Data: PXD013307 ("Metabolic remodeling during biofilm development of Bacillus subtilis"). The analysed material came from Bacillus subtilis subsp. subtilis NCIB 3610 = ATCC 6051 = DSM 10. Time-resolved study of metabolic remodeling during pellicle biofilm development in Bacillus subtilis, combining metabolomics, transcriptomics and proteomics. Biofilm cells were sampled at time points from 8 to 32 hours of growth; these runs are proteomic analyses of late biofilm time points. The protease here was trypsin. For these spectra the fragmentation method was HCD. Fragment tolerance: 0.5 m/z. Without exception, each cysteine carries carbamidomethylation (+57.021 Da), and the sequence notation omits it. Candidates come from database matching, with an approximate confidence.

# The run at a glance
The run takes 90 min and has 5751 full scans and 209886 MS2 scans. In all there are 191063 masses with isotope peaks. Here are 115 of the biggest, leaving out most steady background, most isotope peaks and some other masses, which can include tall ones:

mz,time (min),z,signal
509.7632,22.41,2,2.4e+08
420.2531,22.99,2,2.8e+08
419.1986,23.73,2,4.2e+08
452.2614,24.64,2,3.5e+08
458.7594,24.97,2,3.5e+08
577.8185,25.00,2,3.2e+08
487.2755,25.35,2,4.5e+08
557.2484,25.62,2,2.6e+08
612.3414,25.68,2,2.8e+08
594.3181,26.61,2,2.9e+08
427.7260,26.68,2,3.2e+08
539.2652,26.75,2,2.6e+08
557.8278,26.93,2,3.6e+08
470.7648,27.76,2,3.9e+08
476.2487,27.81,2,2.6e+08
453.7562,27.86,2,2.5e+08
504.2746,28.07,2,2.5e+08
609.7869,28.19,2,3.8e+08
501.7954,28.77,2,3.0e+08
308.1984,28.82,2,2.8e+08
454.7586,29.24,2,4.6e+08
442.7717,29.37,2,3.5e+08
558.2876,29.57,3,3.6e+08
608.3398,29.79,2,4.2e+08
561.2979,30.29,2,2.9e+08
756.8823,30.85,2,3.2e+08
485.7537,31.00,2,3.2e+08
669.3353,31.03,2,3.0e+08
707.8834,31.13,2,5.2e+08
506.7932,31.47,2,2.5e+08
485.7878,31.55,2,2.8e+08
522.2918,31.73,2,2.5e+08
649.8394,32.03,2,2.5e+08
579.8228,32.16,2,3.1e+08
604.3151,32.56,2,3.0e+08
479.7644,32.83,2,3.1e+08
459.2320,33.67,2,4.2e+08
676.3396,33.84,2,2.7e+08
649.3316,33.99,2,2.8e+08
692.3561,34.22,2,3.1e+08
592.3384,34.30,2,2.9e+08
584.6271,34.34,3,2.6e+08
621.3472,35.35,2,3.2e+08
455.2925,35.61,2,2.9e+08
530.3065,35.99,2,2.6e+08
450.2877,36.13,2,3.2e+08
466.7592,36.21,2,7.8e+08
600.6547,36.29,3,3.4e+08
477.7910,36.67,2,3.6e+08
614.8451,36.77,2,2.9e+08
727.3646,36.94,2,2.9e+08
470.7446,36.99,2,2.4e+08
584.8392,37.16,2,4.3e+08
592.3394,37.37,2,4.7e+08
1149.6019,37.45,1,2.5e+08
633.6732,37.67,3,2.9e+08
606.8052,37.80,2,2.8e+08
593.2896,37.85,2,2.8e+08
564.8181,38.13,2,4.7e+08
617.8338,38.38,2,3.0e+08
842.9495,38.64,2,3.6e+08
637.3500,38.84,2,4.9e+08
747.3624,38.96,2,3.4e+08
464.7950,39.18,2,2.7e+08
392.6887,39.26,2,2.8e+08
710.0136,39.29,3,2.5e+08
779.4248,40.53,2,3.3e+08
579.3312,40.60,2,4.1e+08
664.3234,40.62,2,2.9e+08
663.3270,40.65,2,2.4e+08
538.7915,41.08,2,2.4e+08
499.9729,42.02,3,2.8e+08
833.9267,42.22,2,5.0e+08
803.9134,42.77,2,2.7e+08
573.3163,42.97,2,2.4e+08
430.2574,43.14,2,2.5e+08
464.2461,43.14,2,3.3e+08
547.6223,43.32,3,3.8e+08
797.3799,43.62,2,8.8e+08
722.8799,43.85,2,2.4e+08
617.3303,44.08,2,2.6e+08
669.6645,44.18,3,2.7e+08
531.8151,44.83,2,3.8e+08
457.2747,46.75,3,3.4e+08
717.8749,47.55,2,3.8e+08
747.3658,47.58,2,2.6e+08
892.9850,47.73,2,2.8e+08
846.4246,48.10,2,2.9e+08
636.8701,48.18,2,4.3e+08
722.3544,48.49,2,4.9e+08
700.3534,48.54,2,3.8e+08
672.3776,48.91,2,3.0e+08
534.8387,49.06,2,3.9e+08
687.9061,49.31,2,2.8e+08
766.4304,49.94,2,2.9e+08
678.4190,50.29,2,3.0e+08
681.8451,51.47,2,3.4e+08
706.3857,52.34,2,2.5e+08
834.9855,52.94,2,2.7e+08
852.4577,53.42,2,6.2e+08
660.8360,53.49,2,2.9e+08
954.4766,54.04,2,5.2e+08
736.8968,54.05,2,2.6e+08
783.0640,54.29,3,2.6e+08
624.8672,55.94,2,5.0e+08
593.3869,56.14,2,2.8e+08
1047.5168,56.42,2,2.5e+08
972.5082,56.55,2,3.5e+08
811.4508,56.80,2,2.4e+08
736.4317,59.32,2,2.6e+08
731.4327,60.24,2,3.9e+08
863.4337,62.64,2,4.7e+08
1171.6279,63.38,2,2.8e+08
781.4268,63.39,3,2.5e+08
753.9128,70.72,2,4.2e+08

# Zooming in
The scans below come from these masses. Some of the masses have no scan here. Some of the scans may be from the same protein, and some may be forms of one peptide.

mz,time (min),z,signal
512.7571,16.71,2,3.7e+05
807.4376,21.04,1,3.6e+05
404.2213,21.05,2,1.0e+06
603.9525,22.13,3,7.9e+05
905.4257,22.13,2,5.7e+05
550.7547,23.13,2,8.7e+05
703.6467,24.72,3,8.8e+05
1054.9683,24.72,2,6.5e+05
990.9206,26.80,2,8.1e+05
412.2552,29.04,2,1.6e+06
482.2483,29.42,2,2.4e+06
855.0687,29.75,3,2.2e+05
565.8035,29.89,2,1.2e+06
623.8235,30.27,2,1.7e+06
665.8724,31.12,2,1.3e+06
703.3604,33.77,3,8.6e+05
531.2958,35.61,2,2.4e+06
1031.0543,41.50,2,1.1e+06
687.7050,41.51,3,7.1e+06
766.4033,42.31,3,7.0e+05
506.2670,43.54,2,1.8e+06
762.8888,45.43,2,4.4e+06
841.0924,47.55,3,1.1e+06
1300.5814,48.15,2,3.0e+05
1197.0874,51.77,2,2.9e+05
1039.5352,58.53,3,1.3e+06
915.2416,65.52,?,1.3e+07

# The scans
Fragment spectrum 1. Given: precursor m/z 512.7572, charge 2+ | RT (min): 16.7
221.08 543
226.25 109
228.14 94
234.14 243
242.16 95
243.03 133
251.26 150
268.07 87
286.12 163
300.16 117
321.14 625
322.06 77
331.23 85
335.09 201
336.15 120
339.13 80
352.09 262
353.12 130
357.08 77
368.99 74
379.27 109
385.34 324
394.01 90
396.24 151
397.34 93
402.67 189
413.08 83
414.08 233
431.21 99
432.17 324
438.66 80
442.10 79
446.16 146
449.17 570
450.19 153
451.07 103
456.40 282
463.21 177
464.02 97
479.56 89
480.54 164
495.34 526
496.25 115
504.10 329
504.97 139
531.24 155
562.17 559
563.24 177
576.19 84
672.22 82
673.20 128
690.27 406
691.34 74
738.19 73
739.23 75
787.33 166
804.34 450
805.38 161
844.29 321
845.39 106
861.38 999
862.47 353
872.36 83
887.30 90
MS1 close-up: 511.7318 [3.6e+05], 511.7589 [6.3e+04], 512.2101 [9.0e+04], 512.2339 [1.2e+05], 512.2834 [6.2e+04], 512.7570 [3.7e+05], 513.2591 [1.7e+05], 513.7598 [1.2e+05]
Ions assigned: 234.14 -> y2 +SK, 321.14 -> y3 +S, 449.17 -> y4 +Q, 562.17 -> y5 +I, 690.27 -> y6 +Q, 804.34 -> y7 +N, 402.67 -> y7++, 861.38 -> y8 +G, 221.08 -> b2 +YG, 335.09 -> b3 +N, 463.21 -> b4 +Q, 576.19 -> b5 +I, 787.33 -> y7-NH3, 446.16 -> b4-NH3, 431.21 -> y4-H2O or y8++, 450.19 -> y4 isotope, 563.24 -> y5 isotope, 691.34 -> y6 isotope, 805.38 -> y7 isotope, 862.47 -> y8 isotope
Suggested sequence: YGNQIQSSK, 99%
Source protein: tRNA nuclease WapA (wapA, Q07833)

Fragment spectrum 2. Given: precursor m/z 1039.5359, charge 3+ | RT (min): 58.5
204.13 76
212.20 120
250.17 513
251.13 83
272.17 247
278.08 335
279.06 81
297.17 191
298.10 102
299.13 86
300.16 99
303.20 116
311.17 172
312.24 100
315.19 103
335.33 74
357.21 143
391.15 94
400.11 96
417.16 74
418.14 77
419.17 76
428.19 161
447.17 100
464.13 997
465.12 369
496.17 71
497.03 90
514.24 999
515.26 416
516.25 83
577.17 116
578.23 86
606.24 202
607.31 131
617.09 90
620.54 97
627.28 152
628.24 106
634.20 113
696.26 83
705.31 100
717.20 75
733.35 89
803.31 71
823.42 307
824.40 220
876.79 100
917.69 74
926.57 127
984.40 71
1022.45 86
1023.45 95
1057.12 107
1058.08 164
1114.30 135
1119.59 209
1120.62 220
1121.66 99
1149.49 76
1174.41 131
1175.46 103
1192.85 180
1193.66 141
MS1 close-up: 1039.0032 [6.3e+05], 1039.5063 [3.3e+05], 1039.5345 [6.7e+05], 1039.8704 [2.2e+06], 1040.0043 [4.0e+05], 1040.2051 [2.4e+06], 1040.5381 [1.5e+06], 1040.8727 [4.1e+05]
Ions assigned: 204.13 -> y2 +GK, 303.20 -> y3 +V, 417.16 -> y4 +N, 514.24 -> y5 +P, 627.28 -> y6 +I, 823.42 -> y8 +PV, 1022.45 -> y10 +AK, 1119.59 -> y11 +P, 1057.12 -> y21++, 1149.49 -> y23++ +AI, 1192.85 -> y24++ +S, 278.08 -> b2 +NY, 464.13 -> b3 +W, 577.17 -> b4 +I, 634.20 -> b5 +G, 733.35 -> b6 +V, 400.11 -> y4-NH3, 496.17 -> y5-H2O, 803.31 -> b7-NH3, 250.17 -> a2, 606.24 -> a5, 465.12 -> b3 isotope, 515.26 -> y5 isotope
Suggested sequence: NYWIGVSAIFDQGEGAMSAPAKPVIPNVGK, 99%
Source protein: tRNA nuclease WapA (wapA, Q07833)

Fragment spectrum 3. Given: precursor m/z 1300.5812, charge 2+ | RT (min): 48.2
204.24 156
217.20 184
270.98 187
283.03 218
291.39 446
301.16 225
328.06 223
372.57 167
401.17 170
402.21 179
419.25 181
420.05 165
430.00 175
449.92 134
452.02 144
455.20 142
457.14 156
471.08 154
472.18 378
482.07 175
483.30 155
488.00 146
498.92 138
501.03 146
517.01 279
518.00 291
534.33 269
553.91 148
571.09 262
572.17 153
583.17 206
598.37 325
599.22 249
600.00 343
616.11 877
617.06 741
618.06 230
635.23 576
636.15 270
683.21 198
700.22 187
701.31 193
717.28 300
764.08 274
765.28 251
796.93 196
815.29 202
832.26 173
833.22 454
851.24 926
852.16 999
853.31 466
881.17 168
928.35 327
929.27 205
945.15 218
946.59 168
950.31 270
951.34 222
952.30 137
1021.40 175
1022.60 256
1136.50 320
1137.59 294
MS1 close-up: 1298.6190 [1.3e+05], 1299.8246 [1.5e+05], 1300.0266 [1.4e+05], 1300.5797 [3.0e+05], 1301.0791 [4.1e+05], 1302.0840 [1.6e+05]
Ions assigned: 204.24 -> y2 +GK, 419.25 -> y4 +QS, 534.33 -> y5 +D, 635.23 -> y6 +T, 764.08 -> y7 +E, 851.24 -> y8 +S, 950.31 -> y9 +V, 1021.40 -> y10 +A, 1136.50 -> y11 +D, 217.20 -> b2 +DT, 517.01 -> b5 +EGN, 616.11 -> b6 +V, 717.28 -> b7 +T, 832.26 -> b8 +D, 945.15 -> b9 +I, 401.17 -> y4-H2O, 328.06 -> b3-H2O, 700.22 -> b7-NH3, 815.29 -> b8-NH3, 928.35 -> b9-NH3, 636.15 -> y6 isotope, 929.27 -> b9-NH3 isotope
Suggested sequence: DTEGNVTDIAYDGLDAVSETDQSGK, 99%
Source protein: tRNA nuclease WapA (wapA, Q07833)

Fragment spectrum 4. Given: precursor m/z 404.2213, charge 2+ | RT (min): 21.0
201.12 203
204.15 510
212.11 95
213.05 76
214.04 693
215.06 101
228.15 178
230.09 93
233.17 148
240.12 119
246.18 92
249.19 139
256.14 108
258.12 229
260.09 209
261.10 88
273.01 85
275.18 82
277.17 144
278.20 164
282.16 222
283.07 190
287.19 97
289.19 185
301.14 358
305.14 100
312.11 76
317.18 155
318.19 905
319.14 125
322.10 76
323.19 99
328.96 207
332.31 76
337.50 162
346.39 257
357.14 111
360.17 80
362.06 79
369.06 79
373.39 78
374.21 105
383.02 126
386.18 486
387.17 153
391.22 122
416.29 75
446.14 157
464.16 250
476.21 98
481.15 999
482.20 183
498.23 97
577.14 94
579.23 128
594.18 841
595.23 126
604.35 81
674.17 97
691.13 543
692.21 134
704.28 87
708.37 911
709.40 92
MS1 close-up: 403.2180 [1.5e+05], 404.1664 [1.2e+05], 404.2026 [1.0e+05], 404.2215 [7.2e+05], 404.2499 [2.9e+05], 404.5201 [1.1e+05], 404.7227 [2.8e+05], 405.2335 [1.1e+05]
Ions assigned: 204.15 -> y2 +GK, 318.19 -> y3 +N, 481.15 -> y4 +Y, 594.18 -> y5 +I, 708.37 -> y6 +N, 214.04 -> b2 +VN, 604.35 -> b5 +IYN, 301.14 -> y3-NH3, 464.16 -> y4-NH3, 482.20 -> y4 isotope, 595.23 -> y5 isotope, 709.40 -> y6 isotope
Suggested sequence: VNIYNGK, 99%
Source protein: tRNA nuclease WapA (wapA, Q07833)

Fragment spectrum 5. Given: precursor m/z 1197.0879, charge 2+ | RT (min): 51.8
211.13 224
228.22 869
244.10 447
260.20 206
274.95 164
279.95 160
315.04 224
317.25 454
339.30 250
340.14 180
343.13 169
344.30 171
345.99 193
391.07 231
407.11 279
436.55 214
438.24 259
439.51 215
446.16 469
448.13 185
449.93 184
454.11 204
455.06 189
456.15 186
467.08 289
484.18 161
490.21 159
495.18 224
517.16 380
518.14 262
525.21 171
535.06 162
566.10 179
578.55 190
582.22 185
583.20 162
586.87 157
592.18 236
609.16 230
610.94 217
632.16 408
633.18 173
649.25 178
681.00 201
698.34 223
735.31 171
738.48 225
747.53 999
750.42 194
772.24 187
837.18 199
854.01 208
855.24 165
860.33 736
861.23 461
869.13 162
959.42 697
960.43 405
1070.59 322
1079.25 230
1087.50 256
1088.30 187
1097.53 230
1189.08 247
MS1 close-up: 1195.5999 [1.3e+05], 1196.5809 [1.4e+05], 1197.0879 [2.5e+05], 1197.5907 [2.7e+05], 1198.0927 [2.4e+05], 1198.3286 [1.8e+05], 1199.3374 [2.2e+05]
Ions assigned: 260.20 -> y2 +LK, 317.25 -> y3 +G, 446.16 -> y4 +E, 517.16 -> y5 +A, 632.16 -> y6 +D, 860.33 -> y8 +ID, 959.42 -> y9 +V, 1087.50 -> y10 +Q, 649.25 -> y12++ +PI, 228.22 -> b2 +VQ, 391.07 -> b3 +Y, 448.13 -> b4 +G, 837.18 -> b7-NH3, 633.18 -> y6 isotope, 861.23 -> y8 isotope, 960.43 -> y9 isotope
Suggested sequence: VQYGYNEAGNPIQVIDDAEGLK, 99%
Source protein: tRNA nuclease WapA (wapA, Q07833)

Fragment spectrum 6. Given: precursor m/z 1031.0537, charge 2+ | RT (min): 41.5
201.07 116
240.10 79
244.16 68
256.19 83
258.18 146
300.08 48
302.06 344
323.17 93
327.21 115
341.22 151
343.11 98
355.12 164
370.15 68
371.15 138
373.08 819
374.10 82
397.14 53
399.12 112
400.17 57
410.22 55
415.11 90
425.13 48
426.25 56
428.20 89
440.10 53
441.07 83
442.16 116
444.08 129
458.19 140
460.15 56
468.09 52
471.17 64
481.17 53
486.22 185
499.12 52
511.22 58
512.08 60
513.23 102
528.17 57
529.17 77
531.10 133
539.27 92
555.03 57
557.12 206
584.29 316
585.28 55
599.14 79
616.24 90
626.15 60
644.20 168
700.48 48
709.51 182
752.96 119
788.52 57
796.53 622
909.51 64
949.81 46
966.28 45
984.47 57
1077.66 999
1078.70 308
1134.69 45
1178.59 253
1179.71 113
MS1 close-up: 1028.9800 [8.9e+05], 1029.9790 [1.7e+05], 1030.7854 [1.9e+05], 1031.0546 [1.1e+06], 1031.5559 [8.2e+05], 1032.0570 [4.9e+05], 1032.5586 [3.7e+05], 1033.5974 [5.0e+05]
Ions assigned: 244.16 -> y2 +PK, 471.17 -> y4 +AR, 584.29 -> y5 +I, 796.53 -> y7 +PD, 909.51 -> y8 +L, 1077.66 -> y10 +PA, 1178.59 -> y11 +T, 709.51 -> y14++ +PAA, 752.96 -> y15++ +S, 788.52 -> y16++ +A, 302.06 -> b3 +DGE, 373.08 -> b4 +A, 486.22 -> b5 +I, 557.12 -> b6 +A, 644.20 -> b7 +S, 984.47 -> b11, 355.12 -> b4-H2O, 468.09 -> b5-H2O, 626.15 -> b7-H2O, 966.28 -> b11-H2O, 1134.69 -> b13-H2O, 458.19 -> a5, 529.17 -> a6, 616.24 -> a7, 539.27 -> b6-H2O or y10++, 374.10 -> b4 isotope, 585.28 -> y5 isotope, 1078.70 -> y10 isotope, 1179.71 -> y11 isotope
Suggested sequence: DGEAIASPAATPALPDIARPK, 99%
Source protein: tRNA nuclease WapA (wapA, Q07833)

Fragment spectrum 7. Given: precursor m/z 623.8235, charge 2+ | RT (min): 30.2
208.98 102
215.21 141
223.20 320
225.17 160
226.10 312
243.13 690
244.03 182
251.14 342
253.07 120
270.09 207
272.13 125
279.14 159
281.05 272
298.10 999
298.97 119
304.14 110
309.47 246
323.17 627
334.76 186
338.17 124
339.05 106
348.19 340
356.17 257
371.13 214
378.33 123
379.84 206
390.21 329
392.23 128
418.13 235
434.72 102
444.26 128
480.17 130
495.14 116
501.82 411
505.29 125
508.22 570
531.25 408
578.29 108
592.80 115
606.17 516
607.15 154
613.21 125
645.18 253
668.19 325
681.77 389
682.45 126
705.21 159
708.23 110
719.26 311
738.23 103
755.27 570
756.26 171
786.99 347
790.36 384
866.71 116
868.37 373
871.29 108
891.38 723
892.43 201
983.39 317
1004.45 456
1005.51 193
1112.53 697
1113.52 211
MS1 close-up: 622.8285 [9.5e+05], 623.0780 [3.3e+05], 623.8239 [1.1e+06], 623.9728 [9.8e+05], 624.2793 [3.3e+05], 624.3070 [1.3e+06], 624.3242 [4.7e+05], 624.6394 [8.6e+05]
Ions assigned: 390.21 -> y4, 505.29 -> y5 +D, 606.17 -> y6 +T, 719.26 -> y7 +I, 790.36 -> y8 +A, 891.38 -> y9 +T, 1004.45 -> y10 +L, 243.13 -> b2 +NQ, 356.17 -> b3 +L, 226.10 -> b2-NH3, 338.17 -> b3-H2O, 607.15 -> y6 isotope, 892.43 -> y9 isotope, 1005.51 -> y10 isotope
Suggested sequence: NQLTAITDASGR, 99%
Source protein: tRNA nuclease WapA (wapA, Q07833)

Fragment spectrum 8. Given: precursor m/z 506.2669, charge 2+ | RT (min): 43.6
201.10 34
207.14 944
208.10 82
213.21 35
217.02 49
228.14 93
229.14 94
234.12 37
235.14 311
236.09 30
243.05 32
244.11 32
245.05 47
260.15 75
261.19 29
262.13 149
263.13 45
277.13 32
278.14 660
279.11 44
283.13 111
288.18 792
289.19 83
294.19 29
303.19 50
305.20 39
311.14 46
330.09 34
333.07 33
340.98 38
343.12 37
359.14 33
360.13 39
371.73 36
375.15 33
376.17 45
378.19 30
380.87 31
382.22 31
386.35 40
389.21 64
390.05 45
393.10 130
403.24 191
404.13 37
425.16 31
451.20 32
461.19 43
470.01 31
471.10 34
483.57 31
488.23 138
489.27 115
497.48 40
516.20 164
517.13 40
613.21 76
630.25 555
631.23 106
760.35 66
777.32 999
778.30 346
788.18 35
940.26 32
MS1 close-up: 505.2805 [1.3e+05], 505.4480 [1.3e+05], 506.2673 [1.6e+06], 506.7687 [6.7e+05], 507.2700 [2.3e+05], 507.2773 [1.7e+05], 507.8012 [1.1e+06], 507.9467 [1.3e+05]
Ions assigned: 288.18 -> y2 +LR, 403.24 -> y3 +D, 516.20 -> y4 +I, 630.25 -> y5 +N, 777.32 -> y6 +F, 235.14 -> b2 +AY, 382.22 -> b3 +F, 760.35 -> y6-NH3, 217.02 -> b2-H2O, 207.14 -> a2, 404.13 -> y3 isotope, 517.13 -> y4 isotope, 631.23 -> y5 isotope, 778.30 -> y6 isotope
Suggested sequence: AYFNIDLR, 99%
Source protein: tRNA nuclease WapA (wapA, Q07833)

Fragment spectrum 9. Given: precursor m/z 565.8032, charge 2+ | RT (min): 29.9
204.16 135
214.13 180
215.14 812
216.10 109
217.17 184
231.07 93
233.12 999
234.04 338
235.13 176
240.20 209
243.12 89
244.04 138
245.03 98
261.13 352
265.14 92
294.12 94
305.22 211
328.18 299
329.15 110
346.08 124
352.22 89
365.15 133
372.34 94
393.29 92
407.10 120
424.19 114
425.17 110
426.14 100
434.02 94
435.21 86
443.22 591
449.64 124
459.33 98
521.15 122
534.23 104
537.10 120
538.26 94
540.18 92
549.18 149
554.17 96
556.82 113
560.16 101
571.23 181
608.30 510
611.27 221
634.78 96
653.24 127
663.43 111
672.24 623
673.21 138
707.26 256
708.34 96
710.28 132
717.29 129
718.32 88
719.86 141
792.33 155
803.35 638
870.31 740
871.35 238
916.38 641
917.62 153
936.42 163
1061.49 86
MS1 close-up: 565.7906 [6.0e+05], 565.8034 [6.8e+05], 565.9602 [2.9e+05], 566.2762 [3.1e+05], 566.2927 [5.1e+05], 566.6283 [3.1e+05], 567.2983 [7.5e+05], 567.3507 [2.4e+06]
Ions assigned: 346.08 -> y3 +NGR, 443.22 -> y4 +P, 571.23 -> y5 +Q, 672.24 -> y6 +T, 803.35 -> y7 +M, 916.38 -> y8 +L, 215.14 -> b2 +TL, 328.18 -> b3 +L, 214.13 -> y2-H2O, 556.82 -> precursor-H2O++, 673.21 -> y6 isotope
Suggested sequence: TLLMTQPNGR, 99%
Source protein: tRNA nuclease WapA (wapA, Q07833)

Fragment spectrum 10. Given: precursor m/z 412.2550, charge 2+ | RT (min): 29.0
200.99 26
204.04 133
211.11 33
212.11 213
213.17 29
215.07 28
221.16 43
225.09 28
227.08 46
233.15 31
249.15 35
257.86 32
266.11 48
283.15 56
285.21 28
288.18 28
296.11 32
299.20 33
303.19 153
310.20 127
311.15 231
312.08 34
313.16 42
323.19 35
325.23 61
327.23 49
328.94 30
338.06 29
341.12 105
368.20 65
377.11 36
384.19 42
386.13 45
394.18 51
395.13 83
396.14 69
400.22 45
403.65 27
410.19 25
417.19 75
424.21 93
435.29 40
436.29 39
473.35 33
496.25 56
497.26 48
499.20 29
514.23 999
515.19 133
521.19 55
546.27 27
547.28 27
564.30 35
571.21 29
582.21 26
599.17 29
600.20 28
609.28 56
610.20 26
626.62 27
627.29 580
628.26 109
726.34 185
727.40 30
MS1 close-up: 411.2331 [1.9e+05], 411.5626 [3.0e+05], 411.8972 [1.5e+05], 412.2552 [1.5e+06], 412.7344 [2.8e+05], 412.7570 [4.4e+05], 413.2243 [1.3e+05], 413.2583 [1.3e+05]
Compared with scan 2, this peptide measures about 2293.09 Da lighter. Recurring here: that scan's y2, y3, y4, y5 and y6.
Ions assigned: 204.04 -> y2 +GK, 303.19 -> y3 +V, 417.19 -> y4 +N, 514.23 -> y5 +P, 627.29 -> y6 +I, 726.34 -> y7 +V, 310.20 -> b3 +PVI, 521.19 -> b5 +PN, 515.19 -> y5 isotope, 628.26 -> y6 isotope, 727.40 -> y7 isotope
Suggested sequence: PVIPNVGK, 99%
Source protein: tRNA nuclease WapA (wapA, Q07833)

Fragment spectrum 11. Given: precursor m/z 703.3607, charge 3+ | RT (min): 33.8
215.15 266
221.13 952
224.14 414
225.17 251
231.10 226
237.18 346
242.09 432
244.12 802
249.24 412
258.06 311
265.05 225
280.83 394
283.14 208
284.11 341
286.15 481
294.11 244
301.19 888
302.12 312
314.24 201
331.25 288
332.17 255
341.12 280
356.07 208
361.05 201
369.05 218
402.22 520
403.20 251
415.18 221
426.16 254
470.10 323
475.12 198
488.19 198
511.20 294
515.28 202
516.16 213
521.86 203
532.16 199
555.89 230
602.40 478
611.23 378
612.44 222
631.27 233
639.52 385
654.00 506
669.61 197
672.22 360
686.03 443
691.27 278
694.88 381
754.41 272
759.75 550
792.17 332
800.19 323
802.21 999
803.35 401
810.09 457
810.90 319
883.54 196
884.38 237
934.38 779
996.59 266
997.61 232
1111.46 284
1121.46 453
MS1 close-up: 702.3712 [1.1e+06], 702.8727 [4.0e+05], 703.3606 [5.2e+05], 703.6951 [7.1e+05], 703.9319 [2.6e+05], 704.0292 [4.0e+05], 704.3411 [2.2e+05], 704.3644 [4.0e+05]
Ions assigned: 244.12 -> y2 +PK, 301.19 -> y3 +G, 402.22 -> y4 +T, 515.28 -> y5 +I, 602.40 -> y6 +S, 802.21 -> y8 +VT, 470.10 -> y9++ +H, 996.59 -> y10 +G, 555.89 -> y11++ +N, 759.75 -> y14++ +YDE, 810.09 -> y15++ +T, 883.54 -> y16++ +F, 934.38 -> y17++ +T, 242.09 -> b2 +KL, 754.41 -> b6, 654.00 -> b11++, 532.16 -> b14+++ +VTS, 283.14 -> y3-H2O, 803.35 -> y8 isotope
Suggested sequence: KLTFTYDENGHVTSITGPK, 99%
Source protein: tRNA nuclease WapA (wapA, Q07833)

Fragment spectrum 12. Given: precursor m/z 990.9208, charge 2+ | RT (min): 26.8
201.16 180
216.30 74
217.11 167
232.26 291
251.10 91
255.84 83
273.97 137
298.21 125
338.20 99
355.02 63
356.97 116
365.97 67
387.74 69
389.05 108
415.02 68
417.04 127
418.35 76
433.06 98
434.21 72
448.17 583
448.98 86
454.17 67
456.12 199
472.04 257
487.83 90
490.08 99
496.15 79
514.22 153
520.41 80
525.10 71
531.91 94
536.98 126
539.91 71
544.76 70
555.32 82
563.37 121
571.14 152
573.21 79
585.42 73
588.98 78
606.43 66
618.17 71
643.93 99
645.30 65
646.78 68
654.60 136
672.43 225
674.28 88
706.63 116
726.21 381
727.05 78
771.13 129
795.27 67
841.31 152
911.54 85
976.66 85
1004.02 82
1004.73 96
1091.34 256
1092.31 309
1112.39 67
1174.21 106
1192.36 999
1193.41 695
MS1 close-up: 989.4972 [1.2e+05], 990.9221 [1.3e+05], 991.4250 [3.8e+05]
Ions assigned: 232.26 -> y2 +GR, 448.17 -> y4 +SE, 563.37 -> y5 +D, 726.21 -> y6 +Y, 841.31 -> y7 +D, 1091.34 -> y9 +SY, 1192.36 -> y10 +T, 201.16 -> b2 +VT, 417.04 -> b4 +DT, 298.21 -> b3-H2O, 514.22 -> b5-H2O, 571.14 -> b6-H2O, 672.43 -> b7-H2O, 771.13 -> b8-H2O, 389.05 -> a4, 1112.39 -> a11, 448.98 -> y4 isotope, 727.05 -> y6 isotope, 1193.41 -> y10 isotope
Suggested sequence: VTDTDGTVTSYDYDSEGR, 99%
Source protein: tRNA nuclease WapA (wapA, Q07833)

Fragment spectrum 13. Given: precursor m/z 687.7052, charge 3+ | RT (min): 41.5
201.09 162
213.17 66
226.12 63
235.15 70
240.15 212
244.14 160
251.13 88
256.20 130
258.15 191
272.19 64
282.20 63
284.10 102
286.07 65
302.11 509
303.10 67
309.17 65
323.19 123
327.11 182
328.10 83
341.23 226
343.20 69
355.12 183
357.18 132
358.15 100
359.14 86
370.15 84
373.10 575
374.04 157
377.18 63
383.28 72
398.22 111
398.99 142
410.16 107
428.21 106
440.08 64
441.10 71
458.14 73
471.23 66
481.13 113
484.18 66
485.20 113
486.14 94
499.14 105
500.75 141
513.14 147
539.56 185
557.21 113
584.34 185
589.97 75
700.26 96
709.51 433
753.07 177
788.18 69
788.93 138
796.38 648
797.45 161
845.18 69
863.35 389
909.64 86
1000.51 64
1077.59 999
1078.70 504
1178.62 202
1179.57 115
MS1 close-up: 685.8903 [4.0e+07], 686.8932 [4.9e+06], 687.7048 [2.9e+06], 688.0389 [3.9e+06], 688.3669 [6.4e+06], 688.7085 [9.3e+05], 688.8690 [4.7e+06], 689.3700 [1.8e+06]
Same neutral mass as scan 6, at another charge and at about the same time. The peaks in common include that scan's y4, y5, y7, y10, y11, y14++, y15++ and y16++.
Ions assigned: 244.14 -> y2 +PK, 471.23 -> y4 +AR, 584.34 -> y5 +I, 796.38 -> y7 +PD, 398.99 -> y7++, 1077.59 -> y10 +PAL, 539.56 -> y10++, 1178.62 -> y11 +T, 589.97 -> y11++, 441.10 -> y13+++ +AA, 709.51 -> y14++ +P, 753.07 -> y15++ +S, 788.93 -> y16++ +A, 845.18 -> y17++ +I, 302.11 -> b3 +DGE, 373.10 -> b4 +A, 557.21 -> b6 +IA, 226.12 -> y2-H2O, 383.28 -> y3-NH3, 355.12 -> b4-H2O, 458.14 -> a5, 909.64 -> b19++ or y8, 374.04 -> b4 isotope, 797.45 -> y7 isotope, 1078.70 -> y10 isotope, 1179.57 -> y11 isotope
Suggested sequence: DGEAIASPAATPALPDIARPK, 99%
Source protein: tRNA nuclease WapA (wapA, Q07833)

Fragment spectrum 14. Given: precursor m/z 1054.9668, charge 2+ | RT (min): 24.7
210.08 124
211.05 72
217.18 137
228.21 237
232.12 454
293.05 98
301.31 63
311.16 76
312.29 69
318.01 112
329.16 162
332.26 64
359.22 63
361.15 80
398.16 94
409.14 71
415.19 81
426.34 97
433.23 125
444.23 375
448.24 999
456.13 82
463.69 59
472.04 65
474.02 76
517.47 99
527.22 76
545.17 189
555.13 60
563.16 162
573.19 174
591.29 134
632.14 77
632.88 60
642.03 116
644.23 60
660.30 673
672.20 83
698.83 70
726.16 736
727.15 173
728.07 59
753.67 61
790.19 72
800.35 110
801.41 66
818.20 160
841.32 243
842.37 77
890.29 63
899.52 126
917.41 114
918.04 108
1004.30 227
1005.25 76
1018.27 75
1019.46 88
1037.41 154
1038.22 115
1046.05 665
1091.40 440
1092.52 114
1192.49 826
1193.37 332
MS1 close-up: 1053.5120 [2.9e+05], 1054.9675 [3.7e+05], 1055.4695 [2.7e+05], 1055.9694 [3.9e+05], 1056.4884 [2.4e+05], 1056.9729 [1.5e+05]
Against scan 12, this peptide measures about 128.09 Da heavier. Recurring here: scan 12's y2, y4, y5, y6, y7, y9 and y10. Moved by the same mass: scan 12's b2 to 329.16 (b3 here).
Ions assigned: 232.12 -> y2 +GR, 361.15 -> y3 +E, 448.24 -> y4 +S, 563.16 -> y5 +D, 726.16 -> y6 +Y, 841.32 -> y7 +D, 1004.30 -> y8 +Y, 1091.40 -> y9 +S, 1192.49 -> y10 +T, 228.21 -> b2 +KV, 329.16 -> b3 +T, 444.23 -> b4 +D, 660.30 -> b6 +TD, 917.41 -> b9 +GTV, 210.08 -> b2-H2O, 311.16 -> b3-H2O, 426.34 -> b4-H2O, 527.22 -> b5-H2O, 800.35 -> b8-H2O, 899.52 -> b9-H2O, 301.31 -> a3, 545.17 -> y5-H2O or b5, 1046.05 -> precursor-H2O++, 727.15 -> y6 isotope, 842.37 -> y7 isotope, 1005.25 -> y8 isotope, 1092.52 -> y9 isotope, 1193.37 -> y10 isotope
Suggested sequence: KVTDTDGTVTSYDYDSEGR, 99%
Source protein: tRNA nuclease WapA (wapA, Q07833)

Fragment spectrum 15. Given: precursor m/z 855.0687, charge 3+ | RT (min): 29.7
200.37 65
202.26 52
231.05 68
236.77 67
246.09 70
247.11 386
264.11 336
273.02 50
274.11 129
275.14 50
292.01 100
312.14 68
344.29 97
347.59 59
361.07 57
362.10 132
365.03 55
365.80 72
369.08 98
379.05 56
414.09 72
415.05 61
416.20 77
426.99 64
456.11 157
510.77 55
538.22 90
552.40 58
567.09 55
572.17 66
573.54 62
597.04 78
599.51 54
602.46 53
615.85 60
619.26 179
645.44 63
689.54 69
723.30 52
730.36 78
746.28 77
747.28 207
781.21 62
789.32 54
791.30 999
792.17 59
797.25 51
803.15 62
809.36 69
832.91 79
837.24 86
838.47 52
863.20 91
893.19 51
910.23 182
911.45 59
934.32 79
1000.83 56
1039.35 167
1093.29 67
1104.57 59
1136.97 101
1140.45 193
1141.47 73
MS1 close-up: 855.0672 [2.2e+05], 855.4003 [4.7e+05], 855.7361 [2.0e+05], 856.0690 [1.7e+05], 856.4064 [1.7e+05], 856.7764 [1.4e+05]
Ions assigned: 312.14 -> y2 +HR, 369.08 -> y3 +G, 456.11 -> y4 +S, 619.26 -> y5 +Y, 747.28 -> y6 +Q, 910.23 -> y7 +Y, 1039.35 -> y8 +E, 1140.45 -> y9 +T, 538.22 -> y13+++, 1136.97 -> y20++, 292.01 -> b2 +QY, 379.05 -> b3 +S, 274.11 -> b2-H2O, 361.07 -> b3-H2O, 362.10 -> b3-NH3, 863.20 -> b8-H2O, 934.32 -> b9-H2O, 264.11 -> a2, 791.30 -> b21-H2O+++ or b21-NH3+++, 1141.47 -> y9 isotope
Suggested sequence: QYSANSTEAKPVFTEYQYSGHR, 99%
Source protein: tRNA nuclease WapA (wapA, Q07833)

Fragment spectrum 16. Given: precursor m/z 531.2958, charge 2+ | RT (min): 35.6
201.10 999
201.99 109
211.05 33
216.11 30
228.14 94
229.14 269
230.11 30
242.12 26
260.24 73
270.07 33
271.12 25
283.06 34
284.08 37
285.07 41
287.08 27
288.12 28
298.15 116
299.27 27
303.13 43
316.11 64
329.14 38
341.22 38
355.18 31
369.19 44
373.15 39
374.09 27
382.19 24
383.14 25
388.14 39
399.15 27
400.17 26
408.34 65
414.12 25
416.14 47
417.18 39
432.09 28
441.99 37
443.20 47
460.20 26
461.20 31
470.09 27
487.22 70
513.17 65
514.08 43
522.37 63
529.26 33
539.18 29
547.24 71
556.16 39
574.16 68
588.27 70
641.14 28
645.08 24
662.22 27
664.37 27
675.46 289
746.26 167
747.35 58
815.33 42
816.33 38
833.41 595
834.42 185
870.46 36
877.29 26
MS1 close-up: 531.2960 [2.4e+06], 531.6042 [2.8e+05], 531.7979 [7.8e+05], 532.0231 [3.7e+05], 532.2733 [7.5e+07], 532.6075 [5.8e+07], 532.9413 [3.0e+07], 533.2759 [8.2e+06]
Ions assigned: 260.24 -> y2 +LK, 373.15 -> y3 +I, 487.22 -> y4 +N, 588.27 -> y5 +T, 675.46 -> y6 +S, 746.26 -> y7 +A, 833.41 -> y8 +S, 229.14 -> b2 +DL, 316.11 -> b3 +S, 242.12 -> y2-H2O, 211.05 -> b2-H2O, 298.15 -> b3-H2O, 369.19 -> b4-H2O, 201.10 -> a2, 288.12 -> a3, 747.35 -> y7 isotope, 834.42 -> y8 isotope
Suggested sequence: DLSASTNILK, 99%
Source protein: tRNA nuclease WapA (wapA, Q07833)

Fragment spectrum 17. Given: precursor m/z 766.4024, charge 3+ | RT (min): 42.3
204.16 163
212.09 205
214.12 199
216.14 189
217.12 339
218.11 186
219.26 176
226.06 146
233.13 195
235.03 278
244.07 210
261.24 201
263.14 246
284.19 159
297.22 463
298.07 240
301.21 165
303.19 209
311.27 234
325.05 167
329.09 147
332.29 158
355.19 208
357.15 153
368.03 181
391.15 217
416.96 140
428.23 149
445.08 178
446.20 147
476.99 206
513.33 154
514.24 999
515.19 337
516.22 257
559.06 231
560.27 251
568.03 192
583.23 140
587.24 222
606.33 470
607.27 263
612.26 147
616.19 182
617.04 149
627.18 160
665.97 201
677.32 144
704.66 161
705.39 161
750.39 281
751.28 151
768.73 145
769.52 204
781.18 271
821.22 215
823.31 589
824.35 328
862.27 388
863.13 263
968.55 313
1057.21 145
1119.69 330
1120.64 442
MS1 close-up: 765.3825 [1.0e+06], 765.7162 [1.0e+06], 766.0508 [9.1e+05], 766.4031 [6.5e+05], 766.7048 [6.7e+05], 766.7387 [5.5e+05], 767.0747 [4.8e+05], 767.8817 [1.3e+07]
Relative to scan 2, this peptide measures about 819.40 Da lighter. Recurring here: scan 2's y2, y3, y5, y6, y8, y11 and y21++.
Ions assigned: 204.16 -> y2 +GK, 303.19 -> y3 +V, 514.24 -> y5 +PN, 627.18 -> y6 +I, 823.31 -> y8 +PV, 1119.69 -> y11 +PAK, 560.27 -> y11++, 862.27 -> y18++, 1057.21 -> y21++ +FDQ, 332.29 -> b3 +AIF, 705.39 -> y14++ or y21+++, 515.19 -> y5 isotope, 824.35 -> y8 isotope
Suggested sequence: AIFDQGEGAMSAPAKPVIPNVGK, 99%
Source protein: tRNA nuclease WapA (wapA, Q07833)

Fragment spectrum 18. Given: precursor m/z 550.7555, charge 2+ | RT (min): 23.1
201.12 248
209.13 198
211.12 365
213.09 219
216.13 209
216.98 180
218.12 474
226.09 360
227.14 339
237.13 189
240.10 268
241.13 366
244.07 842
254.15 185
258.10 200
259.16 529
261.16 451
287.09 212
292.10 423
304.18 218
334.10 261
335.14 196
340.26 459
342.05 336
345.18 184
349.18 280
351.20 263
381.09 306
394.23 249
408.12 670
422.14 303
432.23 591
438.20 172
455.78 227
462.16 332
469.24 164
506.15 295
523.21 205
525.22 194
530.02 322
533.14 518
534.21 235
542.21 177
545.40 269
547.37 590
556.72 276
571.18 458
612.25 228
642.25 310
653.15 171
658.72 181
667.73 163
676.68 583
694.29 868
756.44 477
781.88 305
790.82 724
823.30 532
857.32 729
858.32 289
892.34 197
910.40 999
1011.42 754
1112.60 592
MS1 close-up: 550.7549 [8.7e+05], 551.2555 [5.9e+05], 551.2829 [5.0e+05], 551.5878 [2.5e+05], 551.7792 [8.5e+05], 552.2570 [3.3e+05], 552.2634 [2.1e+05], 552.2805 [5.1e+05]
Ions assigned: 261.16 -> y2 +NK, 408.12 -> y3 +F, 571.18 -> y4 +Y, 642.25 -> y5 +A, 756.44 -> y6 +N, 857.32 -> y7 +T, 244.07 -> b2 +DQ, 345.18 -> b3 +T, 530.02 -> b5 +NA, 226.09 -> b2-H2O, 216.13 -> a2, 858.32 -> y7 isotope
Suggested sequence: DQTNAYFNK, 99%
Source protein: tRNA nuclease WapA (wapA, Q07833)

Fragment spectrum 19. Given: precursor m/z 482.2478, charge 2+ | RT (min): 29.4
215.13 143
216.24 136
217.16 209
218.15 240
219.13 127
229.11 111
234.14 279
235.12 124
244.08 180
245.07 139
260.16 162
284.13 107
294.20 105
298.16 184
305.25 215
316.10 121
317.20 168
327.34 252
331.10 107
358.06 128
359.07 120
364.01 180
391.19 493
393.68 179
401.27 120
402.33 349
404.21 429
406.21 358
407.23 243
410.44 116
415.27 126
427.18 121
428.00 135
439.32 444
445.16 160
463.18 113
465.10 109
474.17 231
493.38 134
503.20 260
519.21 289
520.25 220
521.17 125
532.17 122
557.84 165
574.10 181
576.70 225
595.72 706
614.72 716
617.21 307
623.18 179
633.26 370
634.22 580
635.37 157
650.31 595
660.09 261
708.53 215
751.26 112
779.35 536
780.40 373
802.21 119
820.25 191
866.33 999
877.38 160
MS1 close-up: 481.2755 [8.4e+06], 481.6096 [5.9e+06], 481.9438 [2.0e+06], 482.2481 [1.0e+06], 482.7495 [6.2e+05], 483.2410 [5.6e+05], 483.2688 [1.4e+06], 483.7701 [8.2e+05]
Ions assigned: 234.14 -> y2 +SK, 305.25 -> y3 +A, 406.21 -> y4 +T, 519.21 -> y5 +L, 260.16 -> y5++, 633.26 -> y6 +N, 317.20 -> y6++, 331.10 -> b3 +SGW, 445.16 -> b4 +N, 427.18 -> b4-H2O
Suggested sequence: SGWNLTASK, 99%
Source protein: tRNA nuclease WapA (wapA, Q07833)

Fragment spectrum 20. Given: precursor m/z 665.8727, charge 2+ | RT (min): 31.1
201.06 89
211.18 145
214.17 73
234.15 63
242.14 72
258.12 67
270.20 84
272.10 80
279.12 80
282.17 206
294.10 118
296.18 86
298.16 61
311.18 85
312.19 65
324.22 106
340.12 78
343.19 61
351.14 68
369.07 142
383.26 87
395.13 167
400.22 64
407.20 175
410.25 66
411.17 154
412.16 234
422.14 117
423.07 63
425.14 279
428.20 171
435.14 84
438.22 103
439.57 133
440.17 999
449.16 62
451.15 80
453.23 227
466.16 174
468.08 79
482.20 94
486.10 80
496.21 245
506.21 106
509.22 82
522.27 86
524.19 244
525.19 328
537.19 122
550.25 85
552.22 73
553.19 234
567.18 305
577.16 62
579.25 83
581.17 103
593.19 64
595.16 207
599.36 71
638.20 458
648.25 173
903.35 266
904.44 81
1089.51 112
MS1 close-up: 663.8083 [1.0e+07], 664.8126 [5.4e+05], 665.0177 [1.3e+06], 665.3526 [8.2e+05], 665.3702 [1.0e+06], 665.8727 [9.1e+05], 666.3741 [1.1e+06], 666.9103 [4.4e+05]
Ions assigned: 234.15 -> y2 +SK, 903.35 -> y9, 1089.51 -> y10 +W, 242.14 -> b2 +KI, 428.20 -> b3 +W, 525.19 -> b4 +P, 410.25 -> b3-H2O, 411.17 -> b3-NH3, 214.17 -> a2, 904.44 -> y9 isotope
Suggested sequence: KIWPTSAEIASK, 90%
Source protein: tRNA nuclease WapA (wapA, Q07833)

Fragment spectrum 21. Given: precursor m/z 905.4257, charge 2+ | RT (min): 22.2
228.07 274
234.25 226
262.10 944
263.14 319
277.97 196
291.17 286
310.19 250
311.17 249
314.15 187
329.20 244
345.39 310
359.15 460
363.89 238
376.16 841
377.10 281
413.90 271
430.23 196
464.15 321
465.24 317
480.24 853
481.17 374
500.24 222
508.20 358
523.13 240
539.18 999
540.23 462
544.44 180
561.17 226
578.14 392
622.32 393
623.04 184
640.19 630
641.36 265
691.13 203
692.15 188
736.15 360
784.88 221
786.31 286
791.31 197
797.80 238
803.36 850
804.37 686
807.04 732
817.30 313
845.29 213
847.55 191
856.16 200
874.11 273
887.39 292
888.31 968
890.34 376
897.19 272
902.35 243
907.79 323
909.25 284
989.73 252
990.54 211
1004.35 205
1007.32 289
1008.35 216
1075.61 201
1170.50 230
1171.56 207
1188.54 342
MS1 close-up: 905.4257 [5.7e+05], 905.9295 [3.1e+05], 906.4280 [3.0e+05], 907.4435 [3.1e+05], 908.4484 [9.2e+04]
Ions assigned: 262.10 -> y2 +DK, 376.16 -> y3 +N, 539.18 -> y4 +Y, 640.19 -> y5 +T, 803.36 -> y6 +Y, 902.35 -> y7 +V, 1188.54 -> y10 +NAT, 314.15 -> b3 +VVD, 508.20 -> b5 +GH, 622.32 -> b6 +N, 736.15 -> b7 +N, 1007.32 -> b10 +ATV, 1170.50 -> b11 +Y, 786.31 -> y6-NH3, 890.34 -> b9-H2O, 480.24 -> a5, 377.10 -> y3 isotope, 540.23 -> y4 isotope, 641.36 -> y5 isotope, 1008.35 -> b10 isotope, 1171.56 -> b11 isotope
Suggested sequence: VVDGHNNATVYTYNDK, 99%
Source protein: tRNA nuclease WapA (wapA, Q07833)

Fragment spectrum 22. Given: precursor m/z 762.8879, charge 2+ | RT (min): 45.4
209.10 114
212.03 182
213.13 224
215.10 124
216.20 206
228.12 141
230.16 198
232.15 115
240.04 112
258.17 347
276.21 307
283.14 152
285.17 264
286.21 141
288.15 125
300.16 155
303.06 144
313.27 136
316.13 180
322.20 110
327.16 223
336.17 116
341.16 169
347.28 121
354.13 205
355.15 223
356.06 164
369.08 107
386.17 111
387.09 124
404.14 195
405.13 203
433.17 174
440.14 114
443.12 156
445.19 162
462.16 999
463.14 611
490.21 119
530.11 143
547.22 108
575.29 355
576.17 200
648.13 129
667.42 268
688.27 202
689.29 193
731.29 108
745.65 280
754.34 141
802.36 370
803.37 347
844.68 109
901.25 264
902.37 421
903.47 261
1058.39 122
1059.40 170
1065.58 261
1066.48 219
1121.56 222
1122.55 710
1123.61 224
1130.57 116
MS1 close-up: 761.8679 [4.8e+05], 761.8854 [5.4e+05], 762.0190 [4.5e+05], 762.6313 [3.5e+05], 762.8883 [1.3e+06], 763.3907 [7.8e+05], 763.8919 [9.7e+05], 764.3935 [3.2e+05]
Ions assigned: 276.21 -> y2 +EK, 462.16 -> y3 +W, 575.29 -> y4 +I, 688.27 -> y5 +L, 802.36 -> y6 +N, 1121.56 -> y9 +GYV, 303.06 -> b3 +SSQ, 404.14 -> b4 +T, 445.19 -> y3-NH3, 386.17 -> b4-H2O, 387.09 -> b4-NH3, 443.12 -> b5-H2O, 433.17 -> a5
Suggested sequence: SSQTGYVNLIWEK, 99%
Source protein: tRNA nuclease WapA (wapA, Q07833)

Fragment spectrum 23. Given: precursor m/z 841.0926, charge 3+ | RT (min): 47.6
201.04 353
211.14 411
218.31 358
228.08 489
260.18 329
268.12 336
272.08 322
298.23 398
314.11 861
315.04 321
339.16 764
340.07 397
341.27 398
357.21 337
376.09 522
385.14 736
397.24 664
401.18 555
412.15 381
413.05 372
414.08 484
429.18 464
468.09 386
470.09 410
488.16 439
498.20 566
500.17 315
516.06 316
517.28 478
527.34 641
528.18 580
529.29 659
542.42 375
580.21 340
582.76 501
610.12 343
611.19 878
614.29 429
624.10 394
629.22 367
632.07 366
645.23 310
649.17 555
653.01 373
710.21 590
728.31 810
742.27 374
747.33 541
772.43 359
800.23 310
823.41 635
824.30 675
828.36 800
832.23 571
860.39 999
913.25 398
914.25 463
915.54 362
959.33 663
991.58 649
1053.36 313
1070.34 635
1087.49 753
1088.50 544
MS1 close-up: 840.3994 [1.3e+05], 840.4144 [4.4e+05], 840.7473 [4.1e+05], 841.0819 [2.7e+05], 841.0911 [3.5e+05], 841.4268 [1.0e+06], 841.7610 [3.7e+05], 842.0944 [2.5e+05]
Compared with scan 5, the neutral mass is about 128.09 Da heavier. Recurring here: that scan's y2, y5, y8, y9, y10 and y12++.
Ions assigned: 260.18 -> y2 +LK, 517.28 -> y5 +AEG, 747.33 -> y7 +DD, 860.39 -> y8 +I, 959.33 -> y9 +V, 1087.49 -> y10 +Q, 649.17 -> y12++ +PI, 228.08 -> b2 +KV, 1053.36 -> b9, 527.34 -> b9++, 1088.50 -> y10 isotope
Suggested sequence: KVQYGYNEAGNPIQVIDDAEGLK, 90%
Source protein: tRNA nuclease WapA (wapA, Q07833)

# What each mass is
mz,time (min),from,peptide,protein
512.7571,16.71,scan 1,YGNQIQSSK,wapA
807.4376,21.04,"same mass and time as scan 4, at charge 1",VNIYNGK,wapA
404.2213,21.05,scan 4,VNIYNGK,wapA
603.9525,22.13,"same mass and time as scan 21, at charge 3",VVDGHNNATVYTYNDK,wapA
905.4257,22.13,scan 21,VVDGHNNATVYTYNDK,wapA
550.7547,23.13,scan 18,DQTNAYFNK,wapA
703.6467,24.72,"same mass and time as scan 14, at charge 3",KVTDTDGTVTSYDYDSEGR,wapA
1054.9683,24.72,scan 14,KVTDTDGTVTSYDYDSEGR,wapA
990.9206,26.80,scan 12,VTDTDGTVTSYDYDSEGR,wapA
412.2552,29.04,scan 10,PVIPNVGK,wapA
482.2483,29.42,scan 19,SGWNLTASK,wapA
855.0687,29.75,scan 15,QYSANSTEAKPVFTEYQYSGHR,wapA
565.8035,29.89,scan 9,TLLMTQPNGR,wapA
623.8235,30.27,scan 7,NQLTAITDASGR,wapA
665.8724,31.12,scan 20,KIWPTSAEIASK,wapA
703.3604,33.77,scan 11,KLTFTYDENGHVTSITGPK,wapA
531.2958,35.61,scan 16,DLSASTNILK,wapA
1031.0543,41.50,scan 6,DGEAIASPAATPALPDIARPK,wapA
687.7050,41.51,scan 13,DGEAIASPAATPALPDIARPK,wapA
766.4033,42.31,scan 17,AIFDQGEGAMSAPAKPVIPNVGK,wapA
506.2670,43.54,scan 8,AYFNIDLR,wapA
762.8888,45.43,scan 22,SSQTGYVNLIWEK,wapA
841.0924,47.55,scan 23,KVQYGYNEAGNPIQVIDDAEGLK,wapA
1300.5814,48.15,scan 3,DTEGNVTDIAYDGLDAVSETDQSGK,wapA
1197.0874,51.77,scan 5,VQYGYNEAGNPIQVIDDAEGLK,wapA
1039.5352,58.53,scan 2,NYWIGVSAIFDQGEGAMSAPAKPVIPNVGK,wapA
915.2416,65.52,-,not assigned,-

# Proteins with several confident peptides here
- Scans 1, 2, 3, 4, 5, 6, 7, 8, 9, 10, 11, 12, 13, 14, 15, 16, 17, 18, 19, 20, 21, 22 and 23: 22 peptides of tRNA nuclease WapA (wapA, Q07833). These scans cover residues 547-558, 592-621, 734-754, 766-778, 787-793, 1004-1012, 1020-1066, 1081-1099, 1103-1124, 1146-1178, 1241-1265, 1275-1293, 1302-1310 and 1376-1383 of its 2334 residues.